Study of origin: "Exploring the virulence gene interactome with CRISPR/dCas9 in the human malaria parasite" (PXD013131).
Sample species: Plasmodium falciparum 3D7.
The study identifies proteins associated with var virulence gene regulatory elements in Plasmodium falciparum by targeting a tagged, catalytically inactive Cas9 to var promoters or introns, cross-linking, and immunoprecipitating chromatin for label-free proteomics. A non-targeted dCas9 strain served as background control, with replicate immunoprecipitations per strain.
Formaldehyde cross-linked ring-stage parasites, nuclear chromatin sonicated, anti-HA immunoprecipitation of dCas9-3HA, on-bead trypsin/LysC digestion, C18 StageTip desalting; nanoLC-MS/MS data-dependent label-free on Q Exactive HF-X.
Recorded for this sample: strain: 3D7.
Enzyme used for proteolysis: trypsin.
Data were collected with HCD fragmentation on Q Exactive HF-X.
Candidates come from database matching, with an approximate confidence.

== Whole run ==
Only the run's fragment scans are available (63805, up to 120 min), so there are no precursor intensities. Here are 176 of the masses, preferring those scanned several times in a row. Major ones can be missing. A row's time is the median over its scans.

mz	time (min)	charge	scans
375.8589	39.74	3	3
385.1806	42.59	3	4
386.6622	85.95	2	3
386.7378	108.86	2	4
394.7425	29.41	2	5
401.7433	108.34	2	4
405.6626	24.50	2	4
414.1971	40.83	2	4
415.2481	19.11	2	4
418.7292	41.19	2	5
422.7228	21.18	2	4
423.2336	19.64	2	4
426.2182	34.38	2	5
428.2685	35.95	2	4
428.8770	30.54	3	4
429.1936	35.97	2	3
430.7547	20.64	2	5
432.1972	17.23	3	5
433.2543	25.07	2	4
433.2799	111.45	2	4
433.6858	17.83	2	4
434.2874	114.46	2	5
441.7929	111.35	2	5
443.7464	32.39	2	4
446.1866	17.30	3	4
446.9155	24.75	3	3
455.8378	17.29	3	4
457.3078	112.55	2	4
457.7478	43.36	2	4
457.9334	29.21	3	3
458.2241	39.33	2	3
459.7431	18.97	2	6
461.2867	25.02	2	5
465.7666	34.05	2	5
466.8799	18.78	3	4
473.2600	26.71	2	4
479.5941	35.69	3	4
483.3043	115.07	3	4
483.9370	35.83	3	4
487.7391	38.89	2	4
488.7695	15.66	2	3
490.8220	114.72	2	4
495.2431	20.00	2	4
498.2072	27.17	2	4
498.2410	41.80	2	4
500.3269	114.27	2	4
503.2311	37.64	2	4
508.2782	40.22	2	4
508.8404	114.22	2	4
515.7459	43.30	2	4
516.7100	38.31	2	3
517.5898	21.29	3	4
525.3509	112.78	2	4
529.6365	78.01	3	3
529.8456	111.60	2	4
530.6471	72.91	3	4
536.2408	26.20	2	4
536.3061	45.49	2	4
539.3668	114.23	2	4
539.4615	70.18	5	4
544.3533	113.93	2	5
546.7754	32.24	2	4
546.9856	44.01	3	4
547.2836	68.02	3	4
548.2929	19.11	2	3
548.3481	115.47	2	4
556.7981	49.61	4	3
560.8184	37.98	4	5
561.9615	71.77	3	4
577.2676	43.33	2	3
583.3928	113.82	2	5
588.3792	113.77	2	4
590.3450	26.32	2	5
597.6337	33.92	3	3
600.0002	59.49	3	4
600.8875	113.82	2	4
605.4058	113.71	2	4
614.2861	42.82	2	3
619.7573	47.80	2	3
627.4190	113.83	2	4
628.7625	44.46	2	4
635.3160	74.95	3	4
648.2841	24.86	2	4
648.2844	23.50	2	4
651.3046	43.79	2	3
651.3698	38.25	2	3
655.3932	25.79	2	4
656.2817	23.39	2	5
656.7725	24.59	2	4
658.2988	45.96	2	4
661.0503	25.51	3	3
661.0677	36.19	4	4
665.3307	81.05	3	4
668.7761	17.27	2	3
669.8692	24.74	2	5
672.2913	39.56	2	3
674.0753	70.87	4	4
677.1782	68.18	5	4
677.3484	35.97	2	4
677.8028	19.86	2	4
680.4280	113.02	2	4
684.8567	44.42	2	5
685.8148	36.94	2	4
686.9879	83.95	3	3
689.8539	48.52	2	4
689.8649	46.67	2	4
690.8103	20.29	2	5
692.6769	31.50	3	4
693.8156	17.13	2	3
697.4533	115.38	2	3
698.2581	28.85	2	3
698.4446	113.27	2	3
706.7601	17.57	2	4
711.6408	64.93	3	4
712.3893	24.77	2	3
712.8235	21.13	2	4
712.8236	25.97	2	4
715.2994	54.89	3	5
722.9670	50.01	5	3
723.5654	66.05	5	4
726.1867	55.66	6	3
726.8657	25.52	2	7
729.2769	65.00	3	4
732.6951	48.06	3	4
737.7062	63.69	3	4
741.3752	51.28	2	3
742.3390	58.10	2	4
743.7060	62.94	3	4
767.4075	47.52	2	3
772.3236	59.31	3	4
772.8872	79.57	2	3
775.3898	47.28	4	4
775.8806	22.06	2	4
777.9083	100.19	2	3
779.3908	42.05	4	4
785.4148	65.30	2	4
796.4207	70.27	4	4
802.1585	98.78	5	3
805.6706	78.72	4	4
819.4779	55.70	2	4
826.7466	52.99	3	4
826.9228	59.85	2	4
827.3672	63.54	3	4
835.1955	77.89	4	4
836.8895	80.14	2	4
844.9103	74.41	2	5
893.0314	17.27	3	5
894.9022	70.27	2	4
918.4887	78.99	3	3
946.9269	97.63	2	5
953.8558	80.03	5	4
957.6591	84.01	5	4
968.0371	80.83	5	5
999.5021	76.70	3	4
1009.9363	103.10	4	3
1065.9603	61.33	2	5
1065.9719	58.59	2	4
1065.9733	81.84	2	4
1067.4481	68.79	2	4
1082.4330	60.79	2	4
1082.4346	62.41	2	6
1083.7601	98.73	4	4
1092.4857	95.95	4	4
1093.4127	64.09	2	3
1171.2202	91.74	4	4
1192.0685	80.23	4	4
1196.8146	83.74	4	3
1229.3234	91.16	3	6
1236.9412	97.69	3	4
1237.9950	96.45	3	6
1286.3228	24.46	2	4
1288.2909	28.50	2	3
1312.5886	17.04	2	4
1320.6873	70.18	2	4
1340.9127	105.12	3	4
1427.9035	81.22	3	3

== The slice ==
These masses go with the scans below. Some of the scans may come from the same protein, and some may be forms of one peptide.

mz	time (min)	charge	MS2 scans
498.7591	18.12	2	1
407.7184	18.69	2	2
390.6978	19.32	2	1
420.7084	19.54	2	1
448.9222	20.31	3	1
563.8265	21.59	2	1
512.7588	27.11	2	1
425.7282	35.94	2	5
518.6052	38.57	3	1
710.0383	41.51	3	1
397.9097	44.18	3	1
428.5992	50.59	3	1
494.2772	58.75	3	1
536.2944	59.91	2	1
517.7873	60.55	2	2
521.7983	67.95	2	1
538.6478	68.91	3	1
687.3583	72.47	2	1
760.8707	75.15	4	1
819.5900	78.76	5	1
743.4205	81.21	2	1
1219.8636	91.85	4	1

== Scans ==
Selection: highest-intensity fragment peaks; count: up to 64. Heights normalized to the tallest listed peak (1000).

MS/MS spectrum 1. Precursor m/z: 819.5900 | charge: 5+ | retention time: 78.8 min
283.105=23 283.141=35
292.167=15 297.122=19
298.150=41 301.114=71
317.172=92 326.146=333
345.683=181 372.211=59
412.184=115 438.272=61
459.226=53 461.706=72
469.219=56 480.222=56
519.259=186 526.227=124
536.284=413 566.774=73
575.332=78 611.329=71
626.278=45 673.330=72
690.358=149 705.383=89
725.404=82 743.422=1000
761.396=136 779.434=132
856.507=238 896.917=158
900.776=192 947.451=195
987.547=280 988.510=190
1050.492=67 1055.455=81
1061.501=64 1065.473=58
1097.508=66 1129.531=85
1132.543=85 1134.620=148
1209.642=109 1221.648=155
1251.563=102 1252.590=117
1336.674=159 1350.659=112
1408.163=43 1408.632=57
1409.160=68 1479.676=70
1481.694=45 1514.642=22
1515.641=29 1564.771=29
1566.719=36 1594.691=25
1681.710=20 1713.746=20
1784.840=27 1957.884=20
Match: PIPNNPGAGENAFDPVFVKDDDGYDLDSFMIPAHYKK
P(correct): 99%
Also possible: none
Assigned peaks:
* 743.422 = y6
* 536.284 = b5
* 326.146 = PNN internal
* 987.547 = y8
* 856.507 = y7
* 947.451 = b10
* 900.776 = y23 3+
* 519.259 = b5-NH3
* 1336.674 = y11
* 1221.648 = y10
* 690.358 = b7
* 1134.620 = y9
* 761.396 = b8
* 526.227 = PGAGEN internal
* 1252.590 = y21 2+
* 412.184 = PGAGE internal
* 1350.659 = y23 2+
* 1132.543 = b12
* 1129.531 = y19 2+
* 575.332 = y4
* 673.330 = b7-NH3
* 301.114 = GEN internal
* 611.329 = y10 2+
* 1061.501 = b11
* 438.272 = y3
* 372.211 = y6 2+
* 1065.473 = y18 2+
* 480.222 = PNNPG internal
* 469.219 = PAHY internal
* 459.226 = FDPV internal
* 1481.694 = y25 2+
* 1408.163 = y24 2+
* 283.141 = PGAG internal
* 1564.771 = y13
* 283.105 = GEN-H2O internal
* 292.167 = YK internal

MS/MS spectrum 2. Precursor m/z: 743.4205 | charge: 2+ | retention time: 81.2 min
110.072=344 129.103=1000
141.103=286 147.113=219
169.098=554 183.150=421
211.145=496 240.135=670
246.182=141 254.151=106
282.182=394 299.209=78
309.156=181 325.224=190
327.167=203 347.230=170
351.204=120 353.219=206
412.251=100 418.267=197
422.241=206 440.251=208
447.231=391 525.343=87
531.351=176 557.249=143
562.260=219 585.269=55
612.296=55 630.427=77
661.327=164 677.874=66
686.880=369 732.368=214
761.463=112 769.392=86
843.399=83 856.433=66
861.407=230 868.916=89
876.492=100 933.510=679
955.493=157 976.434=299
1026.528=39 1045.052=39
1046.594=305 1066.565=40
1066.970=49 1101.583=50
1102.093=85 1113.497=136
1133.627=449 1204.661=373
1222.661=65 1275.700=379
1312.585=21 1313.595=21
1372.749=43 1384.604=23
Match: LPAASLGDMVLATVK
P(correct): 99%
Also possible: none
Assigned peaks:
* 129.103 = y1-H2O
* 933.510 = y9
* 240.135 = PAA internal
* 169.098 = PA internal
* 211.145 = b2
* 1133.627 = y11
* 183.150 = a2
* 282.182 = b3
* 1275.700 = y13
* 1204.661 = y12
* 686.880 = y14 2+
* 1046.594 = y10
* 141.103 = PA-CO internal
* 147.113 = y1
* 440.251 = b5
* 353.219 = b4
* 422.241 = b5-H2O
* 327.167 = PAAS internal
* 418.267 = y4
* 325.224 = a4
* 531.351 = y5
* 347.230 = y3
* 955.493 = b10
* 246.182 = y2
* 761.463 = y7
* 876.492 = y8
* 677.874 = y14-H2O 2+
* 1222.661 = b13-H2O
* 1372.749 = y14

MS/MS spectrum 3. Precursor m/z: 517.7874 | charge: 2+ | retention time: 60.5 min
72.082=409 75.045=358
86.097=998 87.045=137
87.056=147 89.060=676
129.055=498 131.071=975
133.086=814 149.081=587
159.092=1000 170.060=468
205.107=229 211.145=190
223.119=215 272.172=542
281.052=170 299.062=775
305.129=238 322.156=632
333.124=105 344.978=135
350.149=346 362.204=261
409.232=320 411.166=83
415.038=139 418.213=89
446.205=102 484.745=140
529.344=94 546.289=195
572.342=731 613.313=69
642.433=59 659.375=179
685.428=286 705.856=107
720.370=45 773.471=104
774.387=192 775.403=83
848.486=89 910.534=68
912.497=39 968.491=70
Match: WYIPLSQK
P(correct): 98%
Also possible: none
Assigned peaks:
* 159.092 = immonium W
* 86.097 = immonium L/I
* 572.342 = y5
* 322.156 = a2
* 350.149 = b2
* 685.428 = y6
* 362.204 = y3
* 848.486 = y7

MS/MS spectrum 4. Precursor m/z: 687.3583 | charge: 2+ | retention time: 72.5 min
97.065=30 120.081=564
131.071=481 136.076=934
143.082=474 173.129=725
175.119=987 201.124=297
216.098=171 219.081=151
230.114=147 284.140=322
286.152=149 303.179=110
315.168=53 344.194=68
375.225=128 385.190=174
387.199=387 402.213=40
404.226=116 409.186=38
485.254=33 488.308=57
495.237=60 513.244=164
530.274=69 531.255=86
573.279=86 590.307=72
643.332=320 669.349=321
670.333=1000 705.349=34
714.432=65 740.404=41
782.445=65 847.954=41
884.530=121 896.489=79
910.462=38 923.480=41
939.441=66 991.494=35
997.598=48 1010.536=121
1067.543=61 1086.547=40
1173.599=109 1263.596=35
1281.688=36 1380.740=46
Match: SLYNNFFIVEK
P(correct): 99%
Also possible: none
Assigned peaks:
* 136.076 = immonium Y
* 173.129 = a2
* 120.081 = immonium F
* 201.124 = b2
* 375.225 = y3
* 1010.536 = y8
* 1173.599 = y9
* 896.489 = y7
* 782.445 = y6
* 488.308 = y4
* 409.186 = NFF internal

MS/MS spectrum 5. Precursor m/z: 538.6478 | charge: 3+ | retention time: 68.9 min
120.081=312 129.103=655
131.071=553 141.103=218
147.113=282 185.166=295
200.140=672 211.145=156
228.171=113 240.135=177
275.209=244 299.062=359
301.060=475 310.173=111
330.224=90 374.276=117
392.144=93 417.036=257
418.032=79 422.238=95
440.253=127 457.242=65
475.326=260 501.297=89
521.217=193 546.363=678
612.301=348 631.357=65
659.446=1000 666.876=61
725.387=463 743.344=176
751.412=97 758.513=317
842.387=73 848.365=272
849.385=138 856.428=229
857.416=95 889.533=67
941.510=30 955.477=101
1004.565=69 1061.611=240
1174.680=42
Against scan 2, this peptide measures about 128.10 Da heavier. Shared peaks include that scan's b2, b5, b10 and y1. Shifted by that mass: that scan's y2 to 374.276 (y3 here), y3 to 475.326 (y4 here), y4 to 546.363 (y5 here), y5 to 659.446 (y6 here), y8 to 1004.565 (y9 here).
Match: LPAASLGDMVLATVKK
P(correct): 99%
Also possible: none
Assigned peaks:
* 659.446 = y6
* 546.363 = y5
* 129.103 = y1-H2O
* 725.387 = b8
* 758.513 = y7
* 147.113 = y1
* 475.326 = y4
* 275.209 = y2
* 1061.611 = y10
* 856.428 = b9
* 240.135 = PAA internal
* 211.145 = b2
* 440.253 = b5
* 374.276 = y3
* 228.171 = VK internal
* 955.477 = b10
* 422.238 = b5-H2O
* 330.224 = y6 2+
* 1004.565 = y9
* 631.357 = y12 2+
* 666.876 = y13 2+
* 1174.680 = y11

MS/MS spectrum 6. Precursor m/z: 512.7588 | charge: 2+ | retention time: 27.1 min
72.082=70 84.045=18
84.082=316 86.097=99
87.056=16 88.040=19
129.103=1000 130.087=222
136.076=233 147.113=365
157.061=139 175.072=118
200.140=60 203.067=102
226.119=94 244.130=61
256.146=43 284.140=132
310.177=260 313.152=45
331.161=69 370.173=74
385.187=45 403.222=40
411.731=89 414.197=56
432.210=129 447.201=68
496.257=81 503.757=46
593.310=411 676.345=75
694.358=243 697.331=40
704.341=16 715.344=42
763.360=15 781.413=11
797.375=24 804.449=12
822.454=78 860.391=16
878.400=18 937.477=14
Match: SDKTPWYK
P(correct): 99%
Also possible: none
Assigned peaks:
* 129.103 = y1-H2O
* 593.310 = y4
* 147.113 = y1
* 84.082 = immonium K-NH3
* 310.177 = y2
* 694.358 = y5
* 136.076 = immonium Y
* 130.087 = y1-NH3
* 284.140 = PW internal
* 432.210 = b4
* 175.072 = a2
* 203.067 = b2
* 411.731 = y6 2+
* 496.257 = y3
* 822.454 = y6
* 676.345 = y5-H2O
* 331.161 = b3
* 447.201 = PWY internal
* 244.130 = DK internal
* 414.197 = b4-H2O
* 503.757 = prec-H2O 2+
* 313.152 = b3-H2O
* 385.187 = TPW internal
* 256.146 = PW-CO internal
* 715.344 = b6
* 697.331 = b6-H2O
* 88.040 = immonium D
* 878.400 = b7
* 860.391 = b7-H2O
* 937.477 = y7
* 804.449 = y6-H2O

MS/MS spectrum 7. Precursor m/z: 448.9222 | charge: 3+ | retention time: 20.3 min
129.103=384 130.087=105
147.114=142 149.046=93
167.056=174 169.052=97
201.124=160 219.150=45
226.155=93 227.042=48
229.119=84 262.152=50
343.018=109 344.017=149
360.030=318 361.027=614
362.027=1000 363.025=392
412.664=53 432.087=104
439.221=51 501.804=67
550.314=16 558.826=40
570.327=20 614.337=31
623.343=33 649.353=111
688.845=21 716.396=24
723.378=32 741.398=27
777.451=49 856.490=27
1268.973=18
Match: VENPKKPIYEK
P(correct): 99%
Also possible: none
Assigned peaks:
* 129.103 = y1-H2O
* 201.124 = a2
* 147.114 = y1
* 649.353 = y5
* 130.087 = y1-NH3
* 229.119 = b2
* 501.804 = y8 2+
* 439.221 = y3
* 777.451 = y6
* 558.826 = y9 2+
* 623.343 = y10 2+
* 614.337 = y10-H2O 2+
* 550.314 = y9-NH3 2+

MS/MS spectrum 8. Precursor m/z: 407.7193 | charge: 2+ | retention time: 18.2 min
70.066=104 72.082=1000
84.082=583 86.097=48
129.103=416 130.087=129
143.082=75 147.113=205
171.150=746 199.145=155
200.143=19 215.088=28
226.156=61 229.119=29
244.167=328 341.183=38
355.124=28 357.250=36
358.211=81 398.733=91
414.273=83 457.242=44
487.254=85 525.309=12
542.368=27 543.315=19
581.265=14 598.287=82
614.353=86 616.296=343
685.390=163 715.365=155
Match: VVEENPK
P(correct): 99%
Also possible: none
Assigned peaks:
* 72.082 = immonium V
* 171.150 = a2
* 84.082 = immonium K-NH3
* 129.103 = y1-H2O
* 616.296 = y5
* 244.167 = y2
* 147.113 = y1
* 199.145 = b2
* 715.365 = y6
* 130.087 = y1-NH3
* 70.066 = immonium P
* 487.254 = y4
* 598.287 = y5-H2O
* 358.211 = y3
* 226.156 = y2-H2O
* 341.183 = y3-NH3
* 229.119 = VE internal
Apparently also in the isolation window: KAAEGPLK [z=2] - y3 357.250, y4 414.273, b5 457.242, y5 543.315, y6 614.353, y7 685.390

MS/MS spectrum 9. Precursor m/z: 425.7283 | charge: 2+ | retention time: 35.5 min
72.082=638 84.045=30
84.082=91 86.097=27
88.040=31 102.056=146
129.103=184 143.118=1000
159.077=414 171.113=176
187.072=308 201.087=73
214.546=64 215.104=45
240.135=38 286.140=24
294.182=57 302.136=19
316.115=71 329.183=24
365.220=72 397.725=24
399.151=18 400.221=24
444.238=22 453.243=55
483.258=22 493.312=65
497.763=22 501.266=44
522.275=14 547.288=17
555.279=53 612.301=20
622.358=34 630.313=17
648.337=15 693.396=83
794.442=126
Match: unknown

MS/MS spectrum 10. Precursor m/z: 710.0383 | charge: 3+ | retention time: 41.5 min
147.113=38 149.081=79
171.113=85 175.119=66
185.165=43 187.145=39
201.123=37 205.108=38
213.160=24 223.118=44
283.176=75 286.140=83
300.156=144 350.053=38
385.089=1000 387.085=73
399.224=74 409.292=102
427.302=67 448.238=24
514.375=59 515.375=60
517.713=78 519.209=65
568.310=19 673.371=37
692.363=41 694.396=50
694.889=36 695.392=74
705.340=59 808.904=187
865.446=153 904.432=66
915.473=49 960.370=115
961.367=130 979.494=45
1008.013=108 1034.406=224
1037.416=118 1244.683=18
Match: IGEVIGGSQREDNLERLDK
P(correct): 90%
Also possible: none
Assigned peaks:
* 808.904 = y14 2+
* 865.446 = y15 2+
* 300.156 = b3
* 1008.013 = y18 2+
* 171.113 = b2
* 286.140 = GEV internal
* 399.224 = b4
* 979.494 = y17 2+
* 147.113 = y1

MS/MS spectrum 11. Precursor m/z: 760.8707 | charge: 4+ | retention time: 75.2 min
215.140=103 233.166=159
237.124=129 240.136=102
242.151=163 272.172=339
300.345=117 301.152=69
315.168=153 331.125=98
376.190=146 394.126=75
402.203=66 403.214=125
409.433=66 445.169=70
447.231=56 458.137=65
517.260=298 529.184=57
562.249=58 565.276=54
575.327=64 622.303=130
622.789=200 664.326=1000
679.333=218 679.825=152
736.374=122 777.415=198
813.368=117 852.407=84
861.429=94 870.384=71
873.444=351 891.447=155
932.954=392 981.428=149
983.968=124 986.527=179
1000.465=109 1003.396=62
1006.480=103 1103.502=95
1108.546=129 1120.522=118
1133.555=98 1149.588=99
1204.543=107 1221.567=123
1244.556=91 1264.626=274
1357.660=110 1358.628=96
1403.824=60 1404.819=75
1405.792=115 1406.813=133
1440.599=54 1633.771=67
Match: LQKEKEDEEDIIYSVTNDNIFNMPR
P(correct): 99%
Also possible: none
Assigned peaks:
* 664.326 = y5
* 272.172 = y2
* 517.260 = y4
* 679.333 = b11 2+
* 622.789 = b10 2+
* 777.415 = y6
* 242.151 = b2
* 891.447 = y7
* 315.168 = VTN internal
* 403.214 = y3
* 1221.567 = y10
* 1120.522 = y9
* 1357.660 = b11
* 1204.543 = y10-NH3
* 1006.480 = y8
* 331.125 = TND internal
* 1103.502 = y9-NH3
* 1244.556 = b10
* 852.407 = b14-NH3 2+
* 445.169 = TNDN internal
* 1633.771 = b13
* 402.203 = SVTN internal
* 565.276 = b9 2+

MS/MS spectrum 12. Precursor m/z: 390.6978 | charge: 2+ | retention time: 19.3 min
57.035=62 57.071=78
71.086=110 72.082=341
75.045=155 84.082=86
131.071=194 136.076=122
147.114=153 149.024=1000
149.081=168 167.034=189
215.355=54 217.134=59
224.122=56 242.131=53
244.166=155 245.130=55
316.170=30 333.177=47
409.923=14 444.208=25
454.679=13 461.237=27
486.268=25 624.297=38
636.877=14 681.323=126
Match: VGYQADK
P(correct): 99%
Also possible: none
Assigned peaks:
* 72.082 = immonium V
* 147.114 = y1
* 681.323 = y6
* 136.076 = immonium Y
* 84.082 = immonium K-NH3
* 333.177 = y3
* 624.297 = y5
* 461.237 = y4
* 444.208 = y4-NH3

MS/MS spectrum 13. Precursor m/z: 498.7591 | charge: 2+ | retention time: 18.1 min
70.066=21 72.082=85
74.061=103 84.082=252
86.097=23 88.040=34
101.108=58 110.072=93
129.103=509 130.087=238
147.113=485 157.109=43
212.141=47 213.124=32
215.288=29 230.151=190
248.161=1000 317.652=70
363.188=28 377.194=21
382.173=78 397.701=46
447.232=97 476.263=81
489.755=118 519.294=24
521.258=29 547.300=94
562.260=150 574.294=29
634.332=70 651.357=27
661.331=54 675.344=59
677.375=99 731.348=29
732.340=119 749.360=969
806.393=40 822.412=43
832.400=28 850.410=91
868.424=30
Match: RGYVASDTK
P(correct): 99%
Also possible: none
Assigned peaks:
* 248.161 = y2
* 749.360 = b7
* 129.103 = y1-H2O
* 147.113 = y1
* 84.082 = immonium K-NH3
* 130.087 = y1-NH3
* 230.151 = y2-H2O
* 732.340 = b7-NH3
* 489.755 = prec-H2O 2+
* 74.061 = immonium T
* 547.300 = b5
* 850.410 = b8
* 72.082 = immonium V
* 476.263 = b4
* 634.332 = b6
* 101.108 = immonium K
* 822.412 = a8
* 88.040 = immonium D
* 521.258 = y5
* 731.348 = b7-H2O
* 832.400 = b8-H2O
* 363.188 = y3
* 377.194 = b3

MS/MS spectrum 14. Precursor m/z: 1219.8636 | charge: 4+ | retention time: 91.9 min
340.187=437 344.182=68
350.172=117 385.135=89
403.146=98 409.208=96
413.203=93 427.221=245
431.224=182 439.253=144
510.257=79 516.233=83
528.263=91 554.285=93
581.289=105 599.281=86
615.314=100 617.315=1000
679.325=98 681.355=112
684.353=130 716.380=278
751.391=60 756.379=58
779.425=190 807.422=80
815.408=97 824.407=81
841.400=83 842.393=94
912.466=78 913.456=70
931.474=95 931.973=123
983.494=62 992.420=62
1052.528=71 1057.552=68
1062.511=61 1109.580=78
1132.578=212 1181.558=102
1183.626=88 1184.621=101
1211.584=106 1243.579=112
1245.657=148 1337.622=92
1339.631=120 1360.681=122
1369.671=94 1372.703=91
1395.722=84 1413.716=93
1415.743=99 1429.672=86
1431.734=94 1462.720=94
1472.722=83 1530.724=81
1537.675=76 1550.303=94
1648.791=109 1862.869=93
Match: no confident match

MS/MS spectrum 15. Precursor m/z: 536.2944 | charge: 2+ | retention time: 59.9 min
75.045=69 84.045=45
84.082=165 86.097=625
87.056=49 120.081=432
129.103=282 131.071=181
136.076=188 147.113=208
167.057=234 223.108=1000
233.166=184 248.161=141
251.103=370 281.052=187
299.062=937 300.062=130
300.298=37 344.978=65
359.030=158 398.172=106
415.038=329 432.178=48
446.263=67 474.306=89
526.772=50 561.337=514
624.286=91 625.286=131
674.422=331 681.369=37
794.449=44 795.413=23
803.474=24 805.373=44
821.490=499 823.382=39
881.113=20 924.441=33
Match: SYFISSVIR
P(correct): 95%
Also possible: none
Assigned peaks:
* 223.108 = a2
* 86.097 = immonium L/I
* 561.337 = y5
* 821.490 = y7
* 120.081 = immonium F
* 251.103 = b2
* 674.422 = y6
* 136.076 = immonium Y
* 398.172 = b3
* 474.306 = y4
* 803.474 = y7-H2O

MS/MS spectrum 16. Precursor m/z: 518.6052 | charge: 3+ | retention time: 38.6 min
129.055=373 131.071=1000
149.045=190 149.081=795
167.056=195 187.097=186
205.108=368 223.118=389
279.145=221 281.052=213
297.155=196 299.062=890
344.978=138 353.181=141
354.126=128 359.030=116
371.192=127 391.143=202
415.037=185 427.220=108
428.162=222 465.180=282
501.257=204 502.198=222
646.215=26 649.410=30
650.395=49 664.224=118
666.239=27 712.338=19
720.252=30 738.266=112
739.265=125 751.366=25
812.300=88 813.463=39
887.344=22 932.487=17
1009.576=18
Match: none found

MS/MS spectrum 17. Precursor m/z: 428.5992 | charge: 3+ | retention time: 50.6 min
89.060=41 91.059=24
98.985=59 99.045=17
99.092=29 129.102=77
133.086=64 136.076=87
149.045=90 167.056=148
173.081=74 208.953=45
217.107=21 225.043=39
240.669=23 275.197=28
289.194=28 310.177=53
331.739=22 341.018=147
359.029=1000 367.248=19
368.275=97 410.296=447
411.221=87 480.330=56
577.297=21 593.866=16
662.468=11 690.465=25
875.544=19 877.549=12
Match: PLRIPLQGVYK
P(correct): 90%
Also possible: none
Assigned peaks:
* 136.076 = immonium Y
* 129.102 = y1-H2O
* 480.330 = b4
* 310.177 = y2
* 289.194 = b5 2+
* 690.465 = b6
* 240.669 = b4 2+
* 577.297 = y5-NH3
* 367.248 = b3
* 875.544 = b8
* 593.866 = y10 2+
* 662.468 = a6

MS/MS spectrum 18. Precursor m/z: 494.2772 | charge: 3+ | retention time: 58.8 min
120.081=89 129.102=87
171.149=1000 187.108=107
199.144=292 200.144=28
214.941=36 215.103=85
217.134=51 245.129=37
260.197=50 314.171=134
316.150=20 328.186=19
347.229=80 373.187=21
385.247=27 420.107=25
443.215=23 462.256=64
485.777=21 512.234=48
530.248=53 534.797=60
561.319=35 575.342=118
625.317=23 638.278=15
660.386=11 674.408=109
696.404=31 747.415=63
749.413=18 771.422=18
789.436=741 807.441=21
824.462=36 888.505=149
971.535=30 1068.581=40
Match: VVDVPFQEVAHLK
P(correct): 99%
Also possible: none
Assigned peaks:
* 171.149 = a2
* 199.144 = b2
* 314.171 = b3
* 187.108 = VD-CO internal
* 120.081 = immonium F
* 129.102 = y1-H2O
* 215.103 = VD internal
* 534.797 = y9 2+
* 217.134 = PF-CO internal
* 260.197 = y2
* 1068.581 = y9
* 245.129 = PF internal
* 824.462 = y7
* 696.404 = y6
* 971.535 = y8
* 373.187 = PFQ internal
* 807.441 = y7-NH3

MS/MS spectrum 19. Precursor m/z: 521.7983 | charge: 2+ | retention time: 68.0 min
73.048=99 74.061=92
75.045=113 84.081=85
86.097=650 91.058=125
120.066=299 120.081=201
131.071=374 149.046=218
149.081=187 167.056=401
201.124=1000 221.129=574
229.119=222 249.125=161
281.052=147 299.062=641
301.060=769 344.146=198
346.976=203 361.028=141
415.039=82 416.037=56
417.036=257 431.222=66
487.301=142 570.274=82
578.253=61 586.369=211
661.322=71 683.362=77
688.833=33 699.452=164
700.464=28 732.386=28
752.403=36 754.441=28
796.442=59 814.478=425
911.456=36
Match: DIDLVNVVR
P(correct): 98%
Also possible: none
Assigned peaks:
* 201.124 = a2
* 86.097 = immonium L/I
* 814.478 = y7
* 229.119 = b2
* 586.369 = y5
* 344.146 = b3
* 699.452 = y6
* 487.301 = y4

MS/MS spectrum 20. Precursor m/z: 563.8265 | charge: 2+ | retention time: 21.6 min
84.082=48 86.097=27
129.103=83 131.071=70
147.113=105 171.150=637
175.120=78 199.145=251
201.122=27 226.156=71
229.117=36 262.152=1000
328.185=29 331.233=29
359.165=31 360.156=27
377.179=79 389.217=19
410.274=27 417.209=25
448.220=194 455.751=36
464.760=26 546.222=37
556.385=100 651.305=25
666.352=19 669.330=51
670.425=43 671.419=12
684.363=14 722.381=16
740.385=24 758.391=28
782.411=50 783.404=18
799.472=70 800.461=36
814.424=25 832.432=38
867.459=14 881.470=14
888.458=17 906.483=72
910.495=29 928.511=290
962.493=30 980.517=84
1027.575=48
Compared with scan 8, the neutral mass is about 312.21 Da heavier. Shared peaks include scan 8's b2 and y1. Moved by the same mass: that scan's y2 to 556.385 (y5 here), y3 to 670.425 (y6 here), y4 to 799.472 (y7 here), y5 to 928.511 (y8 here), y6 to 1027.575 (y9 here).
Match: VVEENPKAIK
P(correct): 99%
Also possible: none
Assigned peaks:
* 171.150 = a2
* 928.511 = y8
* 199.145 = b2
* 147.113 = y1
* 556.385 = y5
* 129.103 = y1-H2O
* 226.156 = PK internal
* 799.472 = y7
* 1027.575 = y9
* 84.082 = immonium K-NH3
* 670.425 = y6
* 455.751 = y8-H2O 2+
* 229.117 = VE internal
* 910.495 = y8-H2O
* 328.185 = b3
* 331.233 = y3
* 201.122 = VE-CO internal
* 410.274 = PKAI internal
* 86.097 = immonium L/I
* 464.760 = y8 2+
* 651.305 = b6-NH3
* 867.459 = b8

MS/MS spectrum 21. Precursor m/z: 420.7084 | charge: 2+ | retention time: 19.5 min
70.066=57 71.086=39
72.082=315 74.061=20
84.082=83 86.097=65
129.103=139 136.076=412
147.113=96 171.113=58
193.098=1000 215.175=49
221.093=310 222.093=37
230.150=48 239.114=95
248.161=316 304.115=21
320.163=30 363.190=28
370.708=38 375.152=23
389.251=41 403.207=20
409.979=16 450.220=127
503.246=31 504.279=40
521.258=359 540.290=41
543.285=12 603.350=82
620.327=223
Relative to scan 13, this peptide measures about 156.10 Da lighter. Shared peaks include scan 13's y1, y2, y3 and y5. Moved by the same mass: that scan's b3 to 221.093 (b2 here), b4 to 320.163 (b3 here).
Match: GYVASDTK
P(correct): 99%
Also possible: none
Assigned peaks:
* 193.098 = a2
* 136.076 = immonium Y
* 521.258 = y5
* 248.161 = y2
* 72.082 = immonium V
* 221.093 = b2
* 620.327 = y6
* 129.103 = y1-H2O
* 450.220 = y4
* 147.113 = y1
* 84.082 = immonium K-NH3
* 171.113 = VA internal
* 230.150 = y2-H2O
* 503.246 = y5-H2O
* 320.163 = b3
* 363.190 = y3
* 375.152 = ASDT internal
* 304.115 = SDT internal
* 74.061 = immonium T

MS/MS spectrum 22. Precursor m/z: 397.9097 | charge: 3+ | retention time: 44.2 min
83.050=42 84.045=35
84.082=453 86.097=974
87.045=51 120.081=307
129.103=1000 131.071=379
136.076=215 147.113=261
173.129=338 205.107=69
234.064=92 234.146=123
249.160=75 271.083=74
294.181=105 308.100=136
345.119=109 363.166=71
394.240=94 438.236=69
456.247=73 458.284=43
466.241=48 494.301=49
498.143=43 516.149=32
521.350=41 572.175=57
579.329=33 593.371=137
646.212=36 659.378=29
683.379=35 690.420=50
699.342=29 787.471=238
Match: IYKPPVFISK
P(correct): 99%
Also possible: none
Assigned peaks:
* 129.103 = y1-H2O
* 86.097 = immonium L/I
* 84.082 = immonium K-NH3
* 120.081 = immonium F
* 147.113 = y1
* 787.471 = y7
* 136.076 = immonium Y
* 593.371 = y5
* 234.146 = y2
* 294.181 = PPV internal
* 394.240 = y7 2+
* 249.160 = a2
* 690.420 = y6
* 494.301 = y4
* 458.284 = y8 2+

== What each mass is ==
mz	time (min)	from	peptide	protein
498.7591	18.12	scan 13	RGYVASDTK	Elongation factor 1-alpha (Q8I0P6)
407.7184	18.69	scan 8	VVEENPK	Elongation factor 1-alpha (Q8I0P6)
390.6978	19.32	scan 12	VGYQADK	Elongation factor 1-alpha (Q8I0P6)
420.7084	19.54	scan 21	GYVASDTK	Elongation factor 1-alpha (Q8I0P6)
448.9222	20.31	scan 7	VENPKKPIYEK	MORN repeat protein, putative (Q8IKL8)
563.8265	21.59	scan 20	VVEENPKAIK	Elongation factor 1-alpha (Q8I0P6)
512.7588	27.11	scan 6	SDKTPWYK	Elongation factor 1-alpha (Q8I0P6)
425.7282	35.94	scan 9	no label	-
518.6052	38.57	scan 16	no label	-
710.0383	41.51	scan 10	IGEVIGGSQREDNLERLDK	asparagine--tRNA ligase (O96198)
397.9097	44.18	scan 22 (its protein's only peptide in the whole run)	IYKPPVFISK	SANT domain-containing protein (Q8I5G5) (rests on one peptide)
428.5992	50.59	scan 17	PLRIPLQGVYK	Elongation factor 1-alpha (Q8I0P6)
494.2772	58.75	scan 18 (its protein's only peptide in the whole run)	VVDVPFQEVAHLK	YTH domain-containing protein, putative (O77335) (rests on one peptide)
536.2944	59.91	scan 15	SYFISSVIR	asparagine--tRNA ligase (O96198)
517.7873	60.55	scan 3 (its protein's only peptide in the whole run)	WYIPLSQK	AP complex subunit sigma (Q8III7) (rests on one peptide)
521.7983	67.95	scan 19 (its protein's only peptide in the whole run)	DIDLVNVVR	ubiquitinyl hydrolase 1 (Q8IM09) (rests on one peptide)
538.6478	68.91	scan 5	LPAASLGDMVLATVKK	60S ribosomal protein L23, putative (Q8IE09)
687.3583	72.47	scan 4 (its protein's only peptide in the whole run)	SLYNNFFIVEK	Protein phosphatase 1 regulatory subunit 21 N-terminal domain-containing protein (C0H492) (rests on one peptide)
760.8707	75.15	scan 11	LQKEKEDEEDIIYSVTNDNIFNMPR	Ribosome biogenesis regulatory protein (Q8IIB5)
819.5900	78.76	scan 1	PIPNNPGAGENAFDPVFVKDDDGYDLDSFMIPAHYKK	Hypoxanthine phosphoribosyltransferase (Q8IJS1)
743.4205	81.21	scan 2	LPAASLGDMVLATVK	60S ribosomal protein L23, putative (Q8IE09)
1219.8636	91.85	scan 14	no label	-

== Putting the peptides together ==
- Scans 2 and 5: 2 peptides of 60S ribosomal protein L23, putative (PF3D7_1331800, Q8IE09). These scans cover residues 51-66 of its 139 residues.
- Scans 6, 8, 12, 13, 17, 20 and 21: 7 peptides of Elongation factor 1-alpha (PF3D7_1357000, Q8I0P6). These scans cover residues 179-185, 203-210, 231-241, 308-316 and 372-381 of its 443 residues.
- Scans 10 and 15: 2 peptides of asparagine--tRNA ligase (PF3D7_0211800, O96198). These scans cover residues 216-224 and 531-549 of its 610 residues.